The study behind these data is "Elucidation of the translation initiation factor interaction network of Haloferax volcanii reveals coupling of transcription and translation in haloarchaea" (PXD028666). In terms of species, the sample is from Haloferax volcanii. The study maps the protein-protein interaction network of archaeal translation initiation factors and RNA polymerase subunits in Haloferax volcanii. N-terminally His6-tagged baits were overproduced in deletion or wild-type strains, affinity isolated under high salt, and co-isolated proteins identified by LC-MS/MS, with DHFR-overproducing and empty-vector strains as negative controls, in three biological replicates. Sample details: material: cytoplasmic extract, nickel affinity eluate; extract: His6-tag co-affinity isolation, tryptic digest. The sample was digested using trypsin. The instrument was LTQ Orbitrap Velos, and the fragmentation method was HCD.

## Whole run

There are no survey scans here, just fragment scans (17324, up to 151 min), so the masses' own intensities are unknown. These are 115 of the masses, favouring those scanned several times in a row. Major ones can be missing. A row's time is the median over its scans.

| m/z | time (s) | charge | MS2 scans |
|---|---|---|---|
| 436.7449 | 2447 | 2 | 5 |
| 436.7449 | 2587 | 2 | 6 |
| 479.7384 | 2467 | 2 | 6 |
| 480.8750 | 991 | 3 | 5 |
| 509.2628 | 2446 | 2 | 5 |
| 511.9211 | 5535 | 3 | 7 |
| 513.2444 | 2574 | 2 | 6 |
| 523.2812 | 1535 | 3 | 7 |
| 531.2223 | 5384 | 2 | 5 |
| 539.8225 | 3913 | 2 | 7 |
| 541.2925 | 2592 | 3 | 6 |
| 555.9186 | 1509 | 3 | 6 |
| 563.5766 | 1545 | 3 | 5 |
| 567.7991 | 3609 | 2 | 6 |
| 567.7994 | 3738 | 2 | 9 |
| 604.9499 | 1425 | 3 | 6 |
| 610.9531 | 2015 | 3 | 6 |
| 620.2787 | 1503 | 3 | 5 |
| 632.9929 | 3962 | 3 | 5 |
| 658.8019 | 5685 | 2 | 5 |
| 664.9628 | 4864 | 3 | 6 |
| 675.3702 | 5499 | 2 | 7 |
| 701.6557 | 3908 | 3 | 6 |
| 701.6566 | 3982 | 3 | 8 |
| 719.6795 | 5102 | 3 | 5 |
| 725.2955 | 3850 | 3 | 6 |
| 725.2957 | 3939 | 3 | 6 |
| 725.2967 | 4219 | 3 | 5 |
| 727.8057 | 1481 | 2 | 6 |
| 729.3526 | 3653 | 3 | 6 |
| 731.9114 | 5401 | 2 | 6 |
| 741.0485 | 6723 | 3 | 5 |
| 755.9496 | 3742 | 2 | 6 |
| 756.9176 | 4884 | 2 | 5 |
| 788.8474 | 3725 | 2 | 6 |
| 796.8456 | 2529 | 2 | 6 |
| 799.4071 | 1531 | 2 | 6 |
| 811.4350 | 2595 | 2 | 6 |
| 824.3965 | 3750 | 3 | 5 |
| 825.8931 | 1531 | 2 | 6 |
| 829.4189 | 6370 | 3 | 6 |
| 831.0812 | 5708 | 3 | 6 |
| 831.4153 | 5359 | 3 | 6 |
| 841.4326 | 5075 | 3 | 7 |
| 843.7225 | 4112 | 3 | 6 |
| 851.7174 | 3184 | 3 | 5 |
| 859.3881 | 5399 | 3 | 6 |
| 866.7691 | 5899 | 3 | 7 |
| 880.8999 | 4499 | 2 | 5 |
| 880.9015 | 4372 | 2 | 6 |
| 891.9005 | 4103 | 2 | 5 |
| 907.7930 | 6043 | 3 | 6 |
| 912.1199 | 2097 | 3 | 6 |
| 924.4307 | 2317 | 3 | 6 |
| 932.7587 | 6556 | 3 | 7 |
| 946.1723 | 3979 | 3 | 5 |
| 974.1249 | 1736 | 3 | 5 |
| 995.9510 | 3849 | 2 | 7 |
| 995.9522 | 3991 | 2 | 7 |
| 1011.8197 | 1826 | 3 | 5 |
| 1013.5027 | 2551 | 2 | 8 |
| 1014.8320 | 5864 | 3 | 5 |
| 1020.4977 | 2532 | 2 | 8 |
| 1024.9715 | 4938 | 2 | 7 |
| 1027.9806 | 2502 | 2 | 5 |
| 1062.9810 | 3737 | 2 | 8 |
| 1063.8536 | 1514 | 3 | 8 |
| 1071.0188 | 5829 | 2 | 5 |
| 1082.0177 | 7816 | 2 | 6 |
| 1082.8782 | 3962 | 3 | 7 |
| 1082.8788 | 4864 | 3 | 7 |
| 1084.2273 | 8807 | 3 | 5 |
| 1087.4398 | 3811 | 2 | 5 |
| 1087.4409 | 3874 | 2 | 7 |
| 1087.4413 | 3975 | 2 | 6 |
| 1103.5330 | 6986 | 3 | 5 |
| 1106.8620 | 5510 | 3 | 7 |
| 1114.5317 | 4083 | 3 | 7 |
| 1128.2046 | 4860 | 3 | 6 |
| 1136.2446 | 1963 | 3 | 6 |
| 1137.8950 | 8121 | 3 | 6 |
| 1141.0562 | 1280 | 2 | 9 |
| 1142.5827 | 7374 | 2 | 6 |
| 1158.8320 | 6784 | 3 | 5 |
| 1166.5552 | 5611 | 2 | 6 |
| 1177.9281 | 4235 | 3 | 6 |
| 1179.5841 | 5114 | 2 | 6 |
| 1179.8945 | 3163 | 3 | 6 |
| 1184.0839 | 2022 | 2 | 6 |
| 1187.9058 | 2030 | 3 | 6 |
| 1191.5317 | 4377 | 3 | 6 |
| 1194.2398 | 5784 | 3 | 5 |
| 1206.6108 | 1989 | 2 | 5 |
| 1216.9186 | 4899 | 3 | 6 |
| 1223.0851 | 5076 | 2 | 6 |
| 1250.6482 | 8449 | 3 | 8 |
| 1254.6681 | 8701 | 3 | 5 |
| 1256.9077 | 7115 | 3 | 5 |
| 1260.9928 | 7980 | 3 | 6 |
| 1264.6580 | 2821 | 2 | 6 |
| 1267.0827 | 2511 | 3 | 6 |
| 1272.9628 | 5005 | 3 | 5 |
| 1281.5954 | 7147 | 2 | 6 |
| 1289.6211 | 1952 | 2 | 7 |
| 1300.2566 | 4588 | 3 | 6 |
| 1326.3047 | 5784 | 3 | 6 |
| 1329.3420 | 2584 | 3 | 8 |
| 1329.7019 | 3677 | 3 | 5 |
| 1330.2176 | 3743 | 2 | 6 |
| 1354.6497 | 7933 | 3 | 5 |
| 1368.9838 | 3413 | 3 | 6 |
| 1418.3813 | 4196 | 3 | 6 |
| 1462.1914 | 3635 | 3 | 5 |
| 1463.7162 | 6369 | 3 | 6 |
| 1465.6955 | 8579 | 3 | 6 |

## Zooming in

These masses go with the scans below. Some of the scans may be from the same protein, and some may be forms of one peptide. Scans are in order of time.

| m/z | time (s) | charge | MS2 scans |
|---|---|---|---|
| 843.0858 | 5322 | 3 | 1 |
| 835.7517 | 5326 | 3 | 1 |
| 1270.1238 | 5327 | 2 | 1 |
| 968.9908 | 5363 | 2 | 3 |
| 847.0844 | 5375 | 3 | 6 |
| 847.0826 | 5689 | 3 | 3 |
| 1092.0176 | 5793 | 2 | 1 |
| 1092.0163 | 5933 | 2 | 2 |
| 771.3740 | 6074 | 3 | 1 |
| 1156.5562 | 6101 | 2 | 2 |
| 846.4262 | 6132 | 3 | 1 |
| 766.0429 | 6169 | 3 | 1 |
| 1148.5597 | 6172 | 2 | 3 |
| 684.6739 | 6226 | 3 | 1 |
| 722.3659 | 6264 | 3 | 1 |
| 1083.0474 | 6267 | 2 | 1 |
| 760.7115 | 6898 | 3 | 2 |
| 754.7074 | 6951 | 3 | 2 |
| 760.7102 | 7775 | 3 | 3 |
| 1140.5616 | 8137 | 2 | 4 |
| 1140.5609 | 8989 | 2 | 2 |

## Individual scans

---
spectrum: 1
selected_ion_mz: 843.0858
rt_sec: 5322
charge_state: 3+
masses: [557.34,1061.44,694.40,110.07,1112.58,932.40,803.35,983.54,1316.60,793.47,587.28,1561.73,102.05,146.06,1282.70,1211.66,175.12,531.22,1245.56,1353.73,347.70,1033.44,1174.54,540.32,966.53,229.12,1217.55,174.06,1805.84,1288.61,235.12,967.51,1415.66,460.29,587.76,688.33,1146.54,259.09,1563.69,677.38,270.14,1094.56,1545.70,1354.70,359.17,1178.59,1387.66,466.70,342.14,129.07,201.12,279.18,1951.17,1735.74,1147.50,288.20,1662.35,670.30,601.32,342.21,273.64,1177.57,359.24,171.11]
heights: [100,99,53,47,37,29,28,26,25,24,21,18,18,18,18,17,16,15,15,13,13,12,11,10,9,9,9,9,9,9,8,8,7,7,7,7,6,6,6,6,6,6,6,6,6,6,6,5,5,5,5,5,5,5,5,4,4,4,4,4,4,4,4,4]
Assignment: SRDIDTDEELAAVEW(+3.99)VHPTAIR
Confidence: highly likely
Marked peaks: {"557.34": "y5", "1061.44": "b9", "694.40": "y6", "110.07": "Imm-H", "1112.58": "y9", "932.40": "b8", "803.35": "b7", "983.54": "y8", "1316.60": "b12", "793.47": "y7", "587.28": "b5", "102.05": "Imm-E", "1282.70": "y11", "1211.66": "y10", "175.12": "y1", "531.22": "b9^2+", "1245.56": "b11", "1353.73": "y12", "347.70": "y6^2+", "540.32": "y5-17", "966.53": "y8-17", "229.12": "internal DI", "1288.61": "a12", "235.12": "internal HP", "1415.66": "b13", "460.29": "y4", "587.76": "b10^2+", "688.33": "b6", "259.09": "internal EE", "270.14": "internal PTA", "1094.56": "y9-18", "359.17": "b3", "466.70": "b8^2+", "342.14": "b3-17", "201.12": "internal DI-28", "279.18": "y5^2+", "288.20": "y2", "342.21": "y3-17", "359.24": "y3"}

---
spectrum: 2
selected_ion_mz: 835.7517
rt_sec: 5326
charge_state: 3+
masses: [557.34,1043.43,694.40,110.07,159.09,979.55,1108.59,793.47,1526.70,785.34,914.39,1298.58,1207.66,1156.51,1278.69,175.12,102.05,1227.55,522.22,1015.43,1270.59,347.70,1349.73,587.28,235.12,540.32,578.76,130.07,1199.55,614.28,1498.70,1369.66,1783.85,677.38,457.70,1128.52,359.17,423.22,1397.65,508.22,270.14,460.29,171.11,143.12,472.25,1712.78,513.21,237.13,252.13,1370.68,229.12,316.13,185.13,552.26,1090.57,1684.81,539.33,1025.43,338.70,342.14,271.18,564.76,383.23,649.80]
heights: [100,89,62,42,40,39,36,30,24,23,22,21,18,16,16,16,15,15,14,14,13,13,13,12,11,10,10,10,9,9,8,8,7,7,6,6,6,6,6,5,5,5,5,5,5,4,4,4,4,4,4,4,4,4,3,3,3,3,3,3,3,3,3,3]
Relative to scan 1, this peptide measures about 22.00 Da lighter. The peaks in common include scan 1's b3, b5, y1, y4, y5, y6, y6^2+ and y7.
Assignment: SRDIDTD(-18.01)EELAAVEWVHPTAIR
Confidence: about even
Next best: SRDIDT(-18.01)DEELAAVEWVHPTAIR, less likely
The peaks do not settle the modification site.
Marked peaks, assuming the first: {"557.34": "y5", "1043.43": "b9", "694.40": "y6", "110.07": "Imm-H", "159.09": "Imm-W", "979.55": "y8", "1108.59": "y9", "793.47": "y7", "1526.70": "b14", "785.34": "b7", "914.39": "b8", "1298.58": "b12", "1207.66": "y10", "1156.51": "b10", "1278.69": "y11", "175.12": "y1", "102.05": "Imm-E", "1227.55": "b11", "522.22": "b9^2+", "1015.43": "a9", "1270.59": "a12", "347.70": "y6^2+", "1349.73": "y12", "587.28": "b5", "235.12": "internal HP", "540.32": "y5-17", "578.76": "b10^2+", "1199.55": "a11", "614.28": "b11^2+", "1498.70": "a14", "1369.66": "a13", "677.38": "y6-17", "457.70": "b8^2+", "1128.52": "a10", "359.17": "b3", "423.22": "internal WVH", "1397.65": "b13", "270.14": "internal PTA", "460.29": "y4", "171.11": "internal AV", "143.12": "internal AV-28", "472.25": "b4", "1712.78": "b15", "513.21": "b9-18^2+", "237.13": "internal VH", "252.13": "internal PTA-18", "229.12": "internal DI", "316.13": "internal EW", "185.13": "internal LA", "552.26": "internal EWVH", "1090.57": "y9-18", "539.33": "y5-18", "1025.43": "b9-18", "338.70": "y6-18^2+", "342.14": "b3-17", "271.18": "y2-17", "383.23": "internal PTAI", "649.80": "b12^2+"}

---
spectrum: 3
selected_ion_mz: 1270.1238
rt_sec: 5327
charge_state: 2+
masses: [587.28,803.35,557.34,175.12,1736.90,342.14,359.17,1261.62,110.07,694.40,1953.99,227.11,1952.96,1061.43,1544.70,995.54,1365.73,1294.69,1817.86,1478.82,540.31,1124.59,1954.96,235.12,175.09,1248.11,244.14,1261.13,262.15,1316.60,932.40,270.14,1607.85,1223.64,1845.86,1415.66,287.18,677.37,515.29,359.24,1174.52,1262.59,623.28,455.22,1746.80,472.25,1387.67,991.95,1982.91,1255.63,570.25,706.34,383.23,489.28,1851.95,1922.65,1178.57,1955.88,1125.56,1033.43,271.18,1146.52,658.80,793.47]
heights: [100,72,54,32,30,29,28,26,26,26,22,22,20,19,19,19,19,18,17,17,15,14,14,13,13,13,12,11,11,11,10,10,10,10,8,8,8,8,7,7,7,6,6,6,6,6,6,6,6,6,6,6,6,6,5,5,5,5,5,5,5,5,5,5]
Compared with scan 1, the neutral mass is about 12.00 Da heavier. Recurring here: that scan's b9, b12, b13, y1, y3, y5, y6 and y7. Shifted by that mass: scan 1's y8 to 995.54, y9 to 1124.59, y10 to 1223.64, y11 to 1294.69, y12 to 1365.73.
Assignment: SRDIDTDEELAAVEW(+15.99)VHPTAIR
Confidence: highly likely
Marked peaks: {"587.28": "b5", "803.35": "b7", "557.34": "y5", "175.12": "y1", "1736.90": "y15", "342.14": "b3-17", "359.17": "b3", "1261.62": "p-17^2+", "110.07": "Imm-H", "694.40": "y6", "227.11": "b2-17", "1952.96": "y17", "1061.43": "b9", "1544.70": "b14", "995.54": "y8", "1365.73": "y12", "1294.69": "y11", "1817.86": "a16", "1478.82": "y13", "540.31": "y5-17", "1124.59": "y9", "235.12": "internal HP", "244.14": "b2", "1261.13": "p-18^2+", "1316.60": "b12", "932.40": "b8", "270.14": "internal PTA", "1607.85": "y14", "1223.64": "y10", "1845.86": "b16", "1415.66": "b13", "677.37": "y6-17", "359.24": "y3", "1174.52": "b10", "623.28": "b11^2+", "455.22": "b4-17", "1746.80": "b15", "472.25": "b4", "1387.67": "a13", "991.95": "b17^2+", "1982.91": "b17", "570.25": "b5-17", "383.23": "internal PTAI", "271.18": "y2-17", "1146.52": "a10", "658.80": "b12^2+", "793.47": "y7"}

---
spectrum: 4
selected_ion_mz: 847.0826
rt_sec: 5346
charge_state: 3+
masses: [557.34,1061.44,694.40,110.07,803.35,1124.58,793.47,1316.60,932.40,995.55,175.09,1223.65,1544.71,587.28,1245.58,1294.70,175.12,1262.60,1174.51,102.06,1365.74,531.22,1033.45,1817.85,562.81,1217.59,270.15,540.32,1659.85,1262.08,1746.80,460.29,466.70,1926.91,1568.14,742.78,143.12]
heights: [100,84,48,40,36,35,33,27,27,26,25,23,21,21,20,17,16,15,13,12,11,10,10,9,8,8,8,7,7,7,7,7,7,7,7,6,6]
Same neutral mass as scan 3, in a different charge state and at about the same time. Recurring here: scan 3's y5, y6, y7, y8, y9, y10, y11 and y12.
Assignment: SRDIDTDEELAAVEW(+15.99)VHPTAIR
Confidence: highly likely
Marked peaks: {"557.34": "y5", "1061.44": "b9", "694.40": "y6", "110.07": "Imm-H", "803.35": "b7", "1124.58": "y9", "793.47": "y7", "1316.60": "b12", "932.40": "b8", "995.55": "y8", "1223.65": "y10", "1544.71": "b14", "587.28": "b5", "1294.70": "y11", "175.12": "y1", "1174.51": "b10", "102.06": "Imm-E", "1365.74": "y12", "531.22": "b9^2+", "1033.45": "a9", "1217.59": "y21-18^2+", "270.15": "internal PTA", "540.32": "y5-17", "1746.80": "b15", "460.29": "y4", "466.70": "b8^2+"}

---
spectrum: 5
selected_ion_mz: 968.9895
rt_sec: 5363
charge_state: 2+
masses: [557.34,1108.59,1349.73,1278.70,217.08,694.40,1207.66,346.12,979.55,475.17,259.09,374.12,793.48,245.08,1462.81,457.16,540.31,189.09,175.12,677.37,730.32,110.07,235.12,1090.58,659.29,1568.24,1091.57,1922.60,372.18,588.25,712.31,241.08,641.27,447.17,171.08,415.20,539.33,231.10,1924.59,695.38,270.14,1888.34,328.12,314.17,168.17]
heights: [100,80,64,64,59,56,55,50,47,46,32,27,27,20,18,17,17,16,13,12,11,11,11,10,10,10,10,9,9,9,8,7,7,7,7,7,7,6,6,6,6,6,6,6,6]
Relative to scan 1, the neutral mass is about 590.27 Da lighter. The peaks in common include scan 1's y1, y5, y6 and y7.
Assignment: TDEELAAVEWVHPTAIR
Confidence: almost certain
Marked peaks: {"557.34": "y5", "1108.59": "y9", "1349.73": "y12", "1278.70": "y11", "217.08": "b2", "694.40": "y6", "1207.66": "y10", "346.12": "b3", "979.55": "y8", "475.17": "b4", "259.09": "internal EE", "374.12": "internal DEE", "793.48": "y7", "245.08": "internal DE", "1462.81": "y13", "457.16": "b4-18", "540.31": "y5-17", "189.09": "a2", "175.12": "y1", "677.37": "y6-17", "730.32": "b7", "110.07": "Imm-H", "235.12": "internal HP", "1090.58": "y9-18", "659.29": "b6", "1091.57": "y9-17", "372.18": "internal EEL", "588.25": "b5", "712.31": "b7-18", "241.08": "internal EE-18", "641.27": "b6-18", "447.17": "a4", "415.20": "internal VEW", "539.33": "y5-18", "231.10": "internal EE-28", "328.12": "b3-18"}

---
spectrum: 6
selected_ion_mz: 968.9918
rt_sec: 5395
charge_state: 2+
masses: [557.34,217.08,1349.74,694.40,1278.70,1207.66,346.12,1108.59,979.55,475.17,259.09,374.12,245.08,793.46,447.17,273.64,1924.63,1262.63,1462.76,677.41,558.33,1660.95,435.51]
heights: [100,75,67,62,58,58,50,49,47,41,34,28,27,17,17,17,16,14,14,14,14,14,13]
Same precursor as scan 5. Recurring here: that scan's y5, y6, y7, y8, y9, y10, y11 and y12.
Assignment: TDEELAAVEWVHPTAIR
Confidence: almost certain
Marked peaks: {"557.34": "y5", "217.08": "b2", "1349.74": "y12", "694.40": "y6", "1278.70": "y11", "1207.66": "y10", "346.12": "b3", "1108.59": "y9", "979.55": "y8", "475.17": "b4", "259.09": "internal EE", "374.12": "internal DEE", "245.08": "internal DE", "793.46": "y7"}

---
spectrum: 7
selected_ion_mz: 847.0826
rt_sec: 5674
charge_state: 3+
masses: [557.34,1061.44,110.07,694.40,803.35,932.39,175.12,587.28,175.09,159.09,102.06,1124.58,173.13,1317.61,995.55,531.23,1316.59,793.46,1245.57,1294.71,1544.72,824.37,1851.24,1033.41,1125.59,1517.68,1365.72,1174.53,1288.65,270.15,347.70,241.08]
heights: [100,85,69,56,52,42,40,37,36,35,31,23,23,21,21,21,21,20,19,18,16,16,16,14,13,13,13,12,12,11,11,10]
The same precursor as scan 4, but 5 min later. Recurring here: scan 4's y1, y5, y6, y7, y8, y9, y11 and y12.
Assignment: SRDIDTDEELAAVEW(+15.99)VHPTAIR
Confidence: highly likely
Marked peaks: {"557.34": "y5", "1061.44": "b9", "110.07": "Imm-H", "694.40": "y6", "803.35": "b7", "932.39": "b8", "175.12": "y1", "587.28": "b5", "159.09": "Imm-W", "102.06": "Imm-E", "1124.58": "y9", "995.55": "y8", "531.23": "b9^2+", "1316.59": "b12", "793.46": "y7", "1245.57": "b11", "1294.71": "y11", "1544.72": "b14", "1365.72": "y12", "1174.53": "b10", "270.15": "internal PTA", "347.70": "y6^2+"}

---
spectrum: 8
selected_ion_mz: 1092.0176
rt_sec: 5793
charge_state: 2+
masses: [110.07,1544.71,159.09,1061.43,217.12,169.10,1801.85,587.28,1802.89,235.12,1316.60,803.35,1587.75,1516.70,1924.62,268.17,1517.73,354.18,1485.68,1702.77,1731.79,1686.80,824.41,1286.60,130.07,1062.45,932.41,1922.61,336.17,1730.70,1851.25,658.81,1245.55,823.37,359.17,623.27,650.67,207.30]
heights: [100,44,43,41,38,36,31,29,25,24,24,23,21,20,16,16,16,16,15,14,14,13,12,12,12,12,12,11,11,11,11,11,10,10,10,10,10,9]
Relative to scan 1, this peptide measures about 344.21 Da lighter. The peaks in common include that scan's b3, b5, b7, b8, b9, b11 and b12.
Assignment: SRDIDTDEELAAVEWVHPT
Confidence: almost certain
Marked peaks: {"110.07": "Imm-H", "1544.71": "b14", "159.09": "Imm-W", "1061.43": "b9", "217.12": "y2", "587.28": "b5", "235.12": "internal HP", "1316.60": "b12", "803.35": "b7", "354.18": "y3", "932.41": "b8", "336.17": "y3-18", "658.81": "b12^2+", "1245.55": "b11", "359.17": "b3", "623.27": "b11^2+"}

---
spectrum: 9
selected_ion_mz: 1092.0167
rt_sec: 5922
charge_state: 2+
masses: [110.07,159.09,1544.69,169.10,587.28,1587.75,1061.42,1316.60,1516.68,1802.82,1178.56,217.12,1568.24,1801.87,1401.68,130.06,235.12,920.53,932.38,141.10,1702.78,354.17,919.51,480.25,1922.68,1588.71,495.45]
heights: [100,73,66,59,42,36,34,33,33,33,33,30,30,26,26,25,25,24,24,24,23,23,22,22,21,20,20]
The same precursor as scan 8, but 2 min later. Recurring here: scan 8's b5, b9, b12, b14, y2 and y3.
Assignment: SRDIDTDEELAAVEWVHPT
Confidence: highly likely
Marked peaks: {"110.07": "Imm-H", "159.09": "Imm-W", "1544.69": "b14", "587.28": "b5", "1061.42": "b9", "1316.60": "b12", "217.12": "y2", "235.12": "internal HP", "932.38": "b8", "354.17": "y3"}

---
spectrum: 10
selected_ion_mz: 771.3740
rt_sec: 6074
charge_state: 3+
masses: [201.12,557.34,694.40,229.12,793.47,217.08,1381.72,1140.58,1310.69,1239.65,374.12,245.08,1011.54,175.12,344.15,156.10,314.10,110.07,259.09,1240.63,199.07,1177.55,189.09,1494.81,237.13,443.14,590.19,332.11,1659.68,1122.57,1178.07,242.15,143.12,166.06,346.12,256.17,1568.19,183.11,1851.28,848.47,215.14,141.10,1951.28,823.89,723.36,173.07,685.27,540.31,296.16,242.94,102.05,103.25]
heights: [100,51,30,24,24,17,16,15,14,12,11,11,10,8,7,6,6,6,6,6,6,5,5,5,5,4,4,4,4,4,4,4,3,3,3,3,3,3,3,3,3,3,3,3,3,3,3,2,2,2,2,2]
Relative to scan 6, the neutral mass is about 375.13 Da heavier. Shared peaks include scan 6's y5, y6 and y7.
Assignment: DIDTDEELAAVEW(+31.99)VHPTAIR
Confidence: highly likely
Marked peaks: {"201.12": "a2", "557.34": "y5", "694.40": "y6", "229.12": "b2", "793.47": "y7", "217.08": "internal DT", "1381.72": "y12", "1140.58": "y9", "1310.69": "y11", "1239.65": "y10", "374.12": "internal DEE", "245.08": "internal DE", "1011.54": "y8", "175.12": "y1", "344.15": "b3", "314.10": "internal DTD-18", "110.07": "Imm-H", "259.09": "internal EE", "199.07": "internal DT-18", "189.09": "internal DT-28", "1494.81": "y13", "237.13": "internal VH", "332.11": "internal DTD", "1122.57": "y9-18", "242.15": "internal AAV", "346.12": "internal TDE", "256.17": "internal LAA", "102.05": "Imm-E"}

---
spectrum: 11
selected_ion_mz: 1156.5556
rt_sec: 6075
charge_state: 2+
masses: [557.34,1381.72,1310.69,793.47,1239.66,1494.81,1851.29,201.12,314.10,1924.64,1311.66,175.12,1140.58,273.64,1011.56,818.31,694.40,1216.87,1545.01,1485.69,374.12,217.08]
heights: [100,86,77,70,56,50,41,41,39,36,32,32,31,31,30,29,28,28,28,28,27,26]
Same neutral mass as scan 10, in a different charge state and at about the same time. Shared peaks include scan 10's y1, y5, y6, y7, y9, y11, y12 and y13.
Assignment: DIDTDEELAAVEW(+31.99)VHPTAIR
Confidence: highly likely
Marked peaks: {"557.34": "y5", "1381.72": "y12", "1310.69": "y11", "793.47": "y7", "1494.81": "y13", "201.12": "a2", "175.12": "y1", "1140.58": "y9", "818.31": "b7", "694.40": "y6", "374.12": "internal DEE", "217.08": "internal DT"}

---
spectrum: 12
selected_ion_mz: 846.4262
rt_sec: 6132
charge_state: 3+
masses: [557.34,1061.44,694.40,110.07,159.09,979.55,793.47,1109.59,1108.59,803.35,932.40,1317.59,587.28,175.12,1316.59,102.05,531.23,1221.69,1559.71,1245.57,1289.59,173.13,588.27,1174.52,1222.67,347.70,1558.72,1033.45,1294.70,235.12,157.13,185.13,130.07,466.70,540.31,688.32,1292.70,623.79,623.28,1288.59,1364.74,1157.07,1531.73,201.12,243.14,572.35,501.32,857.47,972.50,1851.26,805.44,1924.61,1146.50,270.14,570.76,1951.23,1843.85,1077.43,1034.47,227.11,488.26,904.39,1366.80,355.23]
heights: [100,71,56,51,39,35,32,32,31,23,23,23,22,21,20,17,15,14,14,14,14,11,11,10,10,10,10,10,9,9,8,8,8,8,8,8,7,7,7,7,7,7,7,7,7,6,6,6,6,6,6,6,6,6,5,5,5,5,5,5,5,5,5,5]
Assignment: SRDIDTDEELAAVE(+14.02)WVHPTAIR
Confidence: less likely
Marked peaks: {"557.34": "y5", "1061.44": "b9", "694.40": "y6", "110.07": "Imm-H", "159.09": "Imm-W", "979.55": "y8", "793.47": "y7", "803.35": "b7", "932.40": "b8", "1317.59": "b12 isotope", "587.28": "b5", "175.12": "y1", "1316.59": "b12", "102.05": "Imm-E", "531.23": "b9^2+", "1221.69": "y10", "1559.71": "b14 isotope", "1245.57": "b11", "1174.52": "b10", "347.70": "y6^2+", "1558.72": "b14", "1033.45": "a9", "235.12": "internal HP", "157.13": "internal LA-28", "185.13": "internal LA", "466.70": "b8^2+", "540.31": "y5-17", "688.32": "b6", "1292.70": "y11", "623.79": "b11^2+ isotope", "623.28": "b11^2+", "1288.59": "a12", "270.14": "internal PTA", "1843.85": "b16", "227.11": "b2-17", "355.23": "internal LAAV"}

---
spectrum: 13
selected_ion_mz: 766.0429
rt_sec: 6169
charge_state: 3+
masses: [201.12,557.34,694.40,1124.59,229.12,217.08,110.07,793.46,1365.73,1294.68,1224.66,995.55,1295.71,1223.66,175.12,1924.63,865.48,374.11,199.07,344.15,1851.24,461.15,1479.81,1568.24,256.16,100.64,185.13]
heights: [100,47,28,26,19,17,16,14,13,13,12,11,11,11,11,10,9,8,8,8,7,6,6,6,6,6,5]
Compared with scan 4, this peptide measures about 243.12 Da lighter. Recurring here: that scan's y5, y6, y7, y8, y9, y10, y11 and y12.
Assignment: DIDTDEELAAVEW(+15.99)VHPTAIR
Confidence: highly likely
Marked peaks: {"201.12": "a2", "557.34": "y5", "694.40": "y6", "1124.59": "y9", "229.12": "b2", "217.08": "internal DT", "110.07": "Imm-H", "793.46": "y7", "1365.73": "y12", "1294.68": "y11", "1224.66": "y10 isotope", "995.55": "y8", "1223.66": "y10", "175.12": "y1", "199.07": "internal DT-18", "344.15": "b3", "256.16": "internal LAA", "185.13": "internal LA"}

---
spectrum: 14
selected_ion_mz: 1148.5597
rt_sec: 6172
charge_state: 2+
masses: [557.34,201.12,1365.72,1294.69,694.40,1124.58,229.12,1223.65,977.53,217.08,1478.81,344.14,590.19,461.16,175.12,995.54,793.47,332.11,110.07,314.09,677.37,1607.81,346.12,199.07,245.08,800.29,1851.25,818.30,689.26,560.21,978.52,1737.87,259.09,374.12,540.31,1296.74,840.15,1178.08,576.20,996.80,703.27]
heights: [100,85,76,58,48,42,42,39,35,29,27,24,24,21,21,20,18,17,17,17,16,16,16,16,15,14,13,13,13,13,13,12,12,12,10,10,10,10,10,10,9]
Same neutral mass as scan 13, at another charge and at about the same time. The peaks in common include scan 13's y5, y6, y7, y8, y9, y10, y11 and y12.
Assignment: DIDTDEELAAVEW(+15.99)VHPTAIR
Confidence: highly likely
Marked peaks: {"557.34": "y5", "201.12": "a2", "1365.72": "y12", "1294.69": "y11", "694.40": "y6", "1124.58": "y9", "229.12": "b2", "1223.65": "y10", "977.53": "y8-18", "217.08": "internal DT", "1478.81": "y13", "344.14": "b3", "175.12": "y1", "995.54": "y8", "793.47": "y7", "110.07": "Imm-H", "677.37": "y6-17", "346.12": "internal TDE", "199.07": "internal DT-18", "245.08": "internal DE", "800.29": "b7-18", "818.30": "b7", "689.26": "b6", "560.21": "b5", "978.52": "y8-17", "259.09": "internal EE", "374.12": "internal DEE", "540.31": "y5-17"}

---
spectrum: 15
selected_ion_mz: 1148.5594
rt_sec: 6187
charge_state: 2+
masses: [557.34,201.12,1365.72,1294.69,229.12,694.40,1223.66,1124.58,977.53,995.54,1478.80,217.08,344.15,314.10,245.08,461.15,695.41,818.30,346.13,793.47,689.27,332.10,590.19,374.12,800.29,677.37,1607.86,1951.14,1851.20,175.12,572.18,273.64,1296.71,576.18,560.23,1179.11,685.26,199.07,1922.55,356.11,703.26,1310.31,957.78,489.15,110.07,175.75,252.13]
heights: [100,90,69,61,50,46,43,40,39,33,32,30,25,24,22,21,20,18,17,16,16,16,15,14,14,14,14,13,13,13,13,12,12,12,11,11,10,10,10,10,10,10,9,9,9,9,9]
The same precursor as scan 14 and at about the same time. The peaks in common include scan 14's y6, y7, y8, y9, y10, y11, y12 and y13.
Assignment: DIDTDEELAAVEW(+15.99)VHPTAIR
Confidence: highly likely
Marked peaks: {"557.34": "y5", "201.12": "a2", "1365.72": "y12", "1294.69": "y11", "229.12": "b2", "694.40": "y6", "1223.66": "y10", "1124.58": "y9", "977.53": "y8-18", "995.54": "y8", "1478.80": "y13", "217.08": "internal DT", "344.15": "b3", "245.08": "internal DE", "461.15": "internal DTDE", "818.30": "b7", "346.13": "internal TDE", "793.47": "y7", "689.27": "b6", "374.12": "internal DEE", "800.29": "b7-18", "677.37": "y6-17", "1607.86": "y14", "175.12": "y1", "199.07": "internal DT-18", "356.11": "internal DEE-18", "110.07": "Imm-H"}

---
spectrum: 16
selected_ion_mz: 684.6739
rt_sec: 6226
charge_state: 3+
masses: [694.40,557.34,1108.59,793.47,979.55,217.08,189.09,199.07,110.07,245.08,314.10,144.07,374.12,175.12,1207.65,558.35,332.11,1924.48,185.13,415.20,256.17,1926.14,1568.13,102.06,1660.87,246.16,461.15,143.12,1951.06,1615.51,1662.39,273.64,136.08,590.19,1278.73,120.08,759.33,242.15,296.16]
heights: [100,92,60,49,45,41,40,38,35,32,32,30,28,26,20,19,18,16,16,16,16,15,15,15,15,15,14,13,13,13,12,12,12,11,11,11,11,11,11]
Relative to scan 6, the neutral mass is about 115.03 Da heavier. The peaks in common include scan 6's y5, y6, y7, y8, y9 and y10. Moved by the same mass: scan 6's b2 to 332.11 (b3 here), b3 to 461.15 (b4 here).
Assignment: DTDEELAAVEWVHPTAIR
Confidence: almost certain
Marked peaks: {"694.40": "y6", "557.34": "y5", "1108.59": "y9", "793.47": "y7", "979.55": "y8", "217.08": "b2", "189.09": "a2", "199.07": "b2-18", "110.07": "Imm-H", "245.08": "internal DE", "314.10": "b3-18", "374.12": "internal DEE", "175.12": "y1", "1207.65": "y10", "332.11": "b3", "185.13": "internal LA", "415.20": "internal VEW", "256.17": "internal LAA", "102.06": "Imm-E", "461.15": "b4", "242.15": "internal AAV"}

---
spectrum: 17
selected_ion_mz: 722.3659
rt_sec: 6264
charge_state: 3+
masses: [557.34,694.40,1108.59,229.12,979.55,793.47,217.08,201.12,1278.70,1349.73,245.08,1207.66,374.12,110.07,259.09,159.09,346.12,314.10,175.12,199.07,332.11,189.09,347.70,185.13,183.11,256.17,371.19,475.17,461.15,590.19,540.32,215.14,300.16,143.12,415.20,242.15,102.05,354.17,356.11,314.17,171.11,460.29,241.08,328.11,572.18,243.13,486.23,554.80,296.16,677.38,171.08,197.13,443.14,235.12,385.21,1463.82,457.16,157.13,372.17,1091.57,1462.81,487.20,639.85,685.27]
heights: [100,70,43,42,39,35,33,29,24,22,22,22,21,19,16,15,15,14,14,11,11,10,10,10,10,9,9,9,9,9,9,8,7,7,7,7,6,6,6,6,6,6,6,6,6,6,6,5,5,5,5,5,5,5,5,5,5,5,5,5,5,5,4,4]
Against scan 16, this peptide measures about 113.08 Da heavier. The peaks in common include that scan's y1, y5, y6, y7, y8, y9 and y10.
Assignment: IDTDEELAAVEWVHPTAIR
Confidence: almost certain
Marked peaks: {"557.34": "y5", "694.40": "y6", "1108.59": "y9", "229.12": "b2", "979.55": "y8", "793.47": "y7", "217.08": "internal DT", "201.12": "a2", "1278.70": "y11", "1349.73": "y12", "245.08": "internal DE", "1207.66": "y10", "374.12": "internal DEE", "110.07": "Imm-H", "259.09": "internal EE", "159.09": "Imm-W", "346.12": "internal TDE", "314.10": "internal DTD-18", "175.12": "y1", "199.07": "internal DT-18", "332.11": "internal DTD", "189.09": "internal DT-28", "347.70": "y6^2+", "185.13": "internal LA", "256.17": "internal LAA", "371.19": "internal AAVE", "475.17": "internal TDEE", "461.15": "internal DTDE", "540.32": "y5-17", "215.14": "internal EL-28", "300.16": "internal AVE", "143.12": "internal AV-28", "415.20": "internal VEW", "242.15": "internal AAV", "102.05": "Imm-E", "354.17": "internal EEL-18", "356.11": "internal DEE-18", "314.17": "internal ELA", "171.11": "internal AV", "460.29": "y4", "241.08": "internal EE-18", "328.11": "internal TDE-18", "243.13": "internal EL", "486.23": "internal AVEW", "554.80": "y9^2+", "296.16": "internal ELA-18", "677.38": "y6-17", "235.12": "internal HP", "385.21": "internal ELAA", "1463.82": "y13 isotope", "157.13": "internal LA-28", "372.17": "internal EEL", "1091.57": "y9-17", "1462.81": "y13", "487.20": "internal DEEL", "639.85": "y11^2+", "685.27": "b6-18"}

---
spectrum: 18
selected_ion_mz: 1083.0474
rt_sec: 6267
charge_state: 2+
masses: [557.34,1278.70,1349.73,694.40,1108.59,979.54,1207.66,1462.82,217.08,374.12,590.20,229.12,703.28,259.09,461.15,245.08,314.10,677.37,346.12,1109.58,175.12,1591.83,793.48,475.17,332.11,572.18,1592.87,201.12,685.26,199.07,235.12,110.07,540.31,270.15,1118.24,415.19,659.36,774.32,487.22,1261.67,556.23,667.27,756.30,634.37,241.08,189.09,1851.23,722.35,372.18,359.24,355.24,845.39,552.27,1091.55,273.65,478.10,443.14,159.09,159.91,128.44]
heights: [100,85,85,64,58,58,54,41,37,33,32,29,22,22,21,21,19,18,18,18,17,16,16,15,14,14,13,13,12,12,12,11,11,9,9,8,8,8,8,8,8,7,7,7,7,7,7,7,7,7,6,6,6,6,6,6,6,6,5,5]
The same neutral mass as scan 17, in a different charge state and at about the same time. The peaks in common include that scan's y5, y6, y8, y9, y10, y11, y12 and y13.
Assignment: IDTDEELAAVEWVHPTAIR
Confidence: almost certain
Marked peaks: {"557.34": "y5", "1278.70": "y11", "1349.73": "y12", "694.40": "y6", "1108.59": "y9", "979.54": "y8", "1207.66": "y10", "1462.82": "y13", "217.08": "internal DT", "374.12": "internal DEE", "229.12": "b2", "703.28": "b6", "259.09": "internal EE", "461.15": "internal DTDE", "245.08": "internal DE", "314.10": "internal DTD-18", "677.37": "y6-17", "346.12": "internal TDE", "175.12": "y1", "475.17": "internal TDEE", "332.11": "internal DTD", "201.12": "a2", "685.26": "b6-18", "199.07": "internal DT-18", "235.12": "internal HP", "110.07": "Imm-H", "540.31": "y5-17", "270.15": "internal PTA", "1261.67": "y11-17", "556.23": "b5-18", "241.08": "internal EE-18", "189.09": "internal DT-28", "372.18": "internal EEL", "359.24": "y3", "159.09": "Imm-W"}

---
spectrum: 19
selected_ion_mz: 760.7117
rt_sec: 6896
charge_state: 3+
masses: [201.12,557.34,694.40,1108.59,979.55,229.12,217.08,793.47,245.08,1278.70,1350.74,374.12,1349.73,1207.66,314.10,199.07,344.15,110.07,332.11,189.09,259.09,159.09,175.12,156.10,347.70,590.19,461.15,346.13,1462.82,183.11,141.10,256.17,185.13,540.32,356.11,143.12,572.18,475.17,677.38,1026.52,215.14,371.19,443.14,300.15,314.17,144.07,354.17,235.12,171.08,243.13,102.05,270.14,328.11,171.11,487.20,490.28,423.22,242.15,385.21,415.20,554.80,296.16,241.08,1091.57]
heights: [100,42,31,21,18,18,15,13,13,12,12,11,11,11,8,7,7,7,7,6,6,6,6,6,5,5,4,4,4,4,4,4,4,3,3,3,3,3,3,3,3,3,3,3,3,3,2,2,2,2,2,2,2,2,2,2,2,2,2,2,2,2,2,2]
Against scan 15, this peptide measures about 15.99 Da lighter. The peaks in common include scan 15's b2, b3, y1, y5, y6 and y7. Shifted by that mass: that scan's y8 to 979.55, y9 to 1108.59, y10 to 1207.66, y11 to 1278.70, y12 to 1349.73.
Assignment: DIDTDEELAAVEWVHPTAIR
Confidence: almost certain
Marked peaks: {"201.12": "a2", "557.34": "y5", "694.40": "y6", "1108.59": "y9", "979.55": "y8", "229.12": "b2", "217.08": "internal DT", "793.47": "y7", "245.08": "internal DE", "1278.70": "y11", "1350.74": "y12 isotope", "374.12": "internal DEE", "1349.73": "y12", "1207.66": "y10", "314.10": "internal DTD-18", "199.07": "internal DT-18", "344.15": "b3", "110.07": "Imm-H", "332.11": "internal DTD", "189.09": "internal DT-28", "259.09": "internal EE", "159.09": "Imm-W", "175.12": "y1", "347.70": "y6^2+", "461.15": "internal DTDE", "346.13": "internal TDE", "1462.82": "y13", "256.17": "internal LAA", "185.13": "internal LA", "540.32": "y5-17", "356.11": "internal DEE-18", "143.12": "internal AV-28", "475.17": "internal TDEE", "677.38": "y6-17", "1026.52": "y18^2+", "215.14": "internal EL-28", "371.19": "internal AAVE", "300.15": "internal AVE", "314.17": "internal ELA", "235.12": "internal HP", "243.13": "internal EL", "102.05": "Imm-E", "270.14": "internal PTA", "328.11": "internal TDE-18", "171.11": "internal AV", "487.20": "internal DEEL", "490.28": "y8^2+", "423.22": "internal WVH", "242.15": "internal AAV", "385.21": "internal ELAA", "415.20": "internal VEW", "554.80": "y9^2+", "296.16": "internal ELA-18", "241.08": "internal EE-18", "1091.57": "y9-17"}

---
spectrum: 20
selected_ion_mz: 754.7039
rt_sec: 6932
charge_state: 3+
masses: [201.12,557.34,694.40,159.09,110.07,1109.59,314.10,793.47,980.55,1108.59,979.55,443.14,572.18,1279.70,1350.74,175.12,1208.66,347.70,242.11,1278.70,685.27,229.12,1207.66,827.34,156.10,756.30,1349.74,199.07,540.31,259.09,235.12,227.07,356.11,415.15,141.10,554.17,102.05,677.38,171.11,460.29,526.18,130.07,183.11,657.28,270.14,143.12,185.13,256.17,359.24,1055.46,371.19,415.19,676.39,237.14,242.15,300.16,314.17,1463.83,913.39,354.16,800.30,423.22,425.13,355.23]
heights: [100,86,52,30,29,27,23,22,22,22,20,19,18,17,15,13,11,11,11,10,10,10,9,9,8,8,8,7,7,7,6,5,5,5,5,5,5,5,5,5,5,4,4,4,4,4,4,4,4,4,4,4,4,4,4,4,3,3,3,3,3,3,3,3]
Assignment: DID(-18.01)TDEELAAVEWVHPTAIR
Confidence: less likely
Next best: DIDTD(-18.01)EELAAVEWVHPTAIR, less likely; DIDT(-18.01)DEELAAVEWVHPTAIR, less likely; DIDTDE(-18.01)ELAAVEWVHPTAIR, less likely
The peaks do not settle the modification site.
Marked peaks, assuming the first: {"201.12": "a2", "557.34": "y5", "694.40": "y6", "159.09": "Imm-W", "110.07": "Imm-H", "1109.59": "y9 isotope", "314.10": "internal D(-18.01)TD", "793.47": "y7", "980.55": "y8 isotope", "1108.59": "y9", "979.55": "y8", "443.14": "internal D(-18.01)TDE", "175.12": "y1", "1208.66": "y10 isotope", "347.70": "y6^2+", "1278.70": "y11", "229.12": "b2", "1207.66": "y10", "1349.74": "y12", "199.07": "internal D(-18.01)T", "540.31": "y5-17", "259.09": "internal EE", "235.12": "internal HP", "102.05": "Imm-E", "677.38": "y6-17", "171.11": "internal AV", "460.29": "y4", "270.14": "internal PTA", "143.12": "internal AV-28", "185.13": "internal LA", "256.17": "internal LAA", "359.24": "y3", "1055.46": "b10", "371.19": "internal AAVE", "676.39": "y6-18", "237.14": "internal VH", "242.15": "internal AAV", "300.16": "internal AVE", "314.17": "internal ELA", "913.39": "b8", "800.30": "b7", "423.22": "internal WVH", "355.23": "internal LAAV"}

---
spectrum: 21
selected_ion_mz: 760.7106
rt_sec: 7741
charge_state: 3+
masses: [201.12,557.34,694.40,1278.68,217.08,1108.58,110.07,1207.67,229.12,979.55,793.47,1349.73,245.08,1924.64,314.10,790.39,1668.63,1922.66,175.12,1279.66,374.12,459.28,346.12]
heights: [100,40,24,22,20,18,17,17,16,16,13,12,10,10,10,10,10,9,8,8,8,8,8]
Same precursor as scan 19, but 14 min later. Shared peaks include that scan's y5, y6, y7, y8, y9, y10, y11 and y12.
Assignment: DIDTDEELAAVEWVHPTAIR
Confidence: almost certain
Marked peaks: {"201.12": "a2", "557.34": "y5", "694.40": "y6", "1278.68": "y11", "217.08": "internal DT", "1108.58": "y9", "110.07": "Imm-H", "1207.67": "y10", "229.12": "b2", "979.55": "y8", "793.47": "y7", "1349.73": "y12", "245.08": "internal DE", "175.12": "y1"}

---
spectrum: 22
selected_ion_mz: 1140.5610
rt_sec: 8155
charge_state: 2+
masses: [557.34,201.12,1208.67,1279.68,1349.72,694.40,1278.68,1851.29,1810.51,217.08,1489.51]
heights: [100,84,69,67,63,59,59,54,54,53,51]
The same neutral mass as scan 21, at another charge, but 7 min later. Recurring here: that scan's y5, y6, y11 and y12.
Assignment: DIDTDEELAAVEWVHPTAIR
Confidence: about even
Marked peaks: {"557.34": "y5", "201.12": "a2", "1279.68": "y11 isotope", "1349.72": "y12", "694.40": "y6", "1278.68": "y11", "217.08": "internal DT"}

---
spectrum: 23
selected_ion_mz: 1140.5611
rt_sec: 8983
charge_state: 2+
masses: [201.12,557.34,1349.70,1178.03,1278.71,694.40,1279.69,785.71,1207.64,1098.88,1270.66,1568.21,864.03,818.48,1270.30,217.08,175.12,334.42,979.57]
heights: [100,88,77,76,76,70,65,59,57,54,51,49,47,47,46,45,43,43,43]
Same neutral mass as scan 21, in a different charge state, but 21 min later. Recurring here: that scan's y1, y5, y6, y8, y10 and y11.
Assignment: DIDTDEELAAVEWVHPTAIR
Confidence: highly likely
Marked peaks: {"201.12": "a2", "557.34": "y5", "1278.71": "y11", "694.40": "y6", "1207.64": "y10", "217.08": "internal DT", "175.12": "y1", "979.57": "y8"}

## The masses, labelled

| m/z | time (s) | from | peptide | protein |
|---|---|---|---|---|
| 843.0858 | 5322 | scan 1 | SRDIDTDEELAAVEW(+3.99)VHPTAIR | NUDIX domain-containing protein (A0A8T5C3S2) |
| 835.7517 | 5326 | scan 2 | SRDIDTD(-18.01)EELAAVEWVHPTAIR (site uncertain) | NUDIX domain-containing protein (A0A8T5C3S2) |
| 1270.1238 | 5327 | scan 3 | SRDIDTDEELAAVEW(+15.99)VHPTAIR | NUDIX domain-containing protein (A0A8T5C3S2) |
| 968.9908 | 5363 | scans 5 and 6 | TDEELAAVEWVHPTAIR | NUDIX domain-containing protein (A0A8T5C3S2) |
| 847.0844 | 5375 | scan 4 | SRDIDTDEELAAVEW(+15.99)VHPTAIR | NUDIX domain-containing protein (A0A8T5C3S2) |
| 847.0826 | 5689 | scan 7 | SRDIDTDEELAAVEW(+15.99)VHPTAIR | NUDIX domain-containing protein (A0A8T5C3S2) |
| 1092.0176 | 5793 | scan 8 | SRDIDTDEELAAVEWVHPT | NUDIX domain-containing protein (A0A8T5C3S2) |
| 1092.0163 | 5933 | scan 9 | SRDIDTDEELAAVEWVHPT | NUDIX domain-containing protein (A0A8T5C3S2) |
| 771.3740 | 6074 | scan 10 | DIDTDEELAAVEW(+31.99)VHPTAIR | NUDIX domain-containing protein (A0A8T5C3S2) |
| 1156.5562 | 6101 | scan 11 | DIDTDEELAAVEW(+31.99)VHPTAIR | NUDIX domain-containing protein (A0A8T5C3S2) |
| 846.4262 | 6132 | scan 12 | SRDIDTDEELAAVE(+14.02)WVHPTAIR (only a guess) | NUDIX domain-containing protein (A0A8T5C3S2), if the peptide is right |
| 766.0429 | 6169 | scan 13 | DIDTDEELAAVEW(+15.99)VHPTAIR | NUDIX domain-containing protein (A0A8T5C3S2) |
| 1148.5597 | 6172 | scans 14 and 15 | DIDTDEELAAVEW(+15.99)VHPTAIR | NUDIX domain-containing protein (A0A8T5C3S2) |
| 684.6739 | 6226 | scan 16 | DTDEELAAVEWVHPTAIR | NUDIX domain-containing protein (A0A8T5C3S2) |
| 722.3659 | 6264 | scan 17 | IDTDEELAAVEWVHPTAIR | NUDIX domain-containing protein (A0A8T5C3S2) |
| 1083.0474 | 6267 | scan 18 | IDTDEELAAVEWVHPTAIR | NUDIX domain-containing protein (A0A8T5C3S2) |
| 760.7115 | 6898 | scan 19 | DIDTDEELAAVEWVHPTAIR | NUDIX domain-containing protein (A0A8T5C3S2) |
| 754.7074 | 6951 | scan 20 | DID(-18.01)TDEELAAVEWVHPTAIR (only a guess) | NUDIX domain-containing protein (A0A8T5C3S2), if the peptide is right |
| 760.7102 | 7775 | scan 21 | DIDTDEELAAVEWVHPTAIR | NUDIX domain-containing protein (A0A8T5C3S2) |
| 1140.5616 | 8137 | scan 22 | DIDTDEELAAVEWVHPTAIR (uncertain) | NUDIX domain-containing protein (A0A8T5C3S2), if the peptide is right |
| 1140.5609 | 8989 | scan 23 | DIDTDEELAAVEWVHPTAIR | NUDIX domain-containing protein (A0A8T5C3S2) |

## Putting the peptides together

- Scans 1, 2, 3, 4, 5, 6, 7, 8, 9, 10, 11, 13, 14, 15, 16, 17, 18, 19, 21 and 23: 6 peptides of NUDIX domain-containing protein (JK351_12485, A0A8T5C3S2). These scans cover residues 93-114 of its 413 residues. Scans 12, 20 and 22 may belong here too.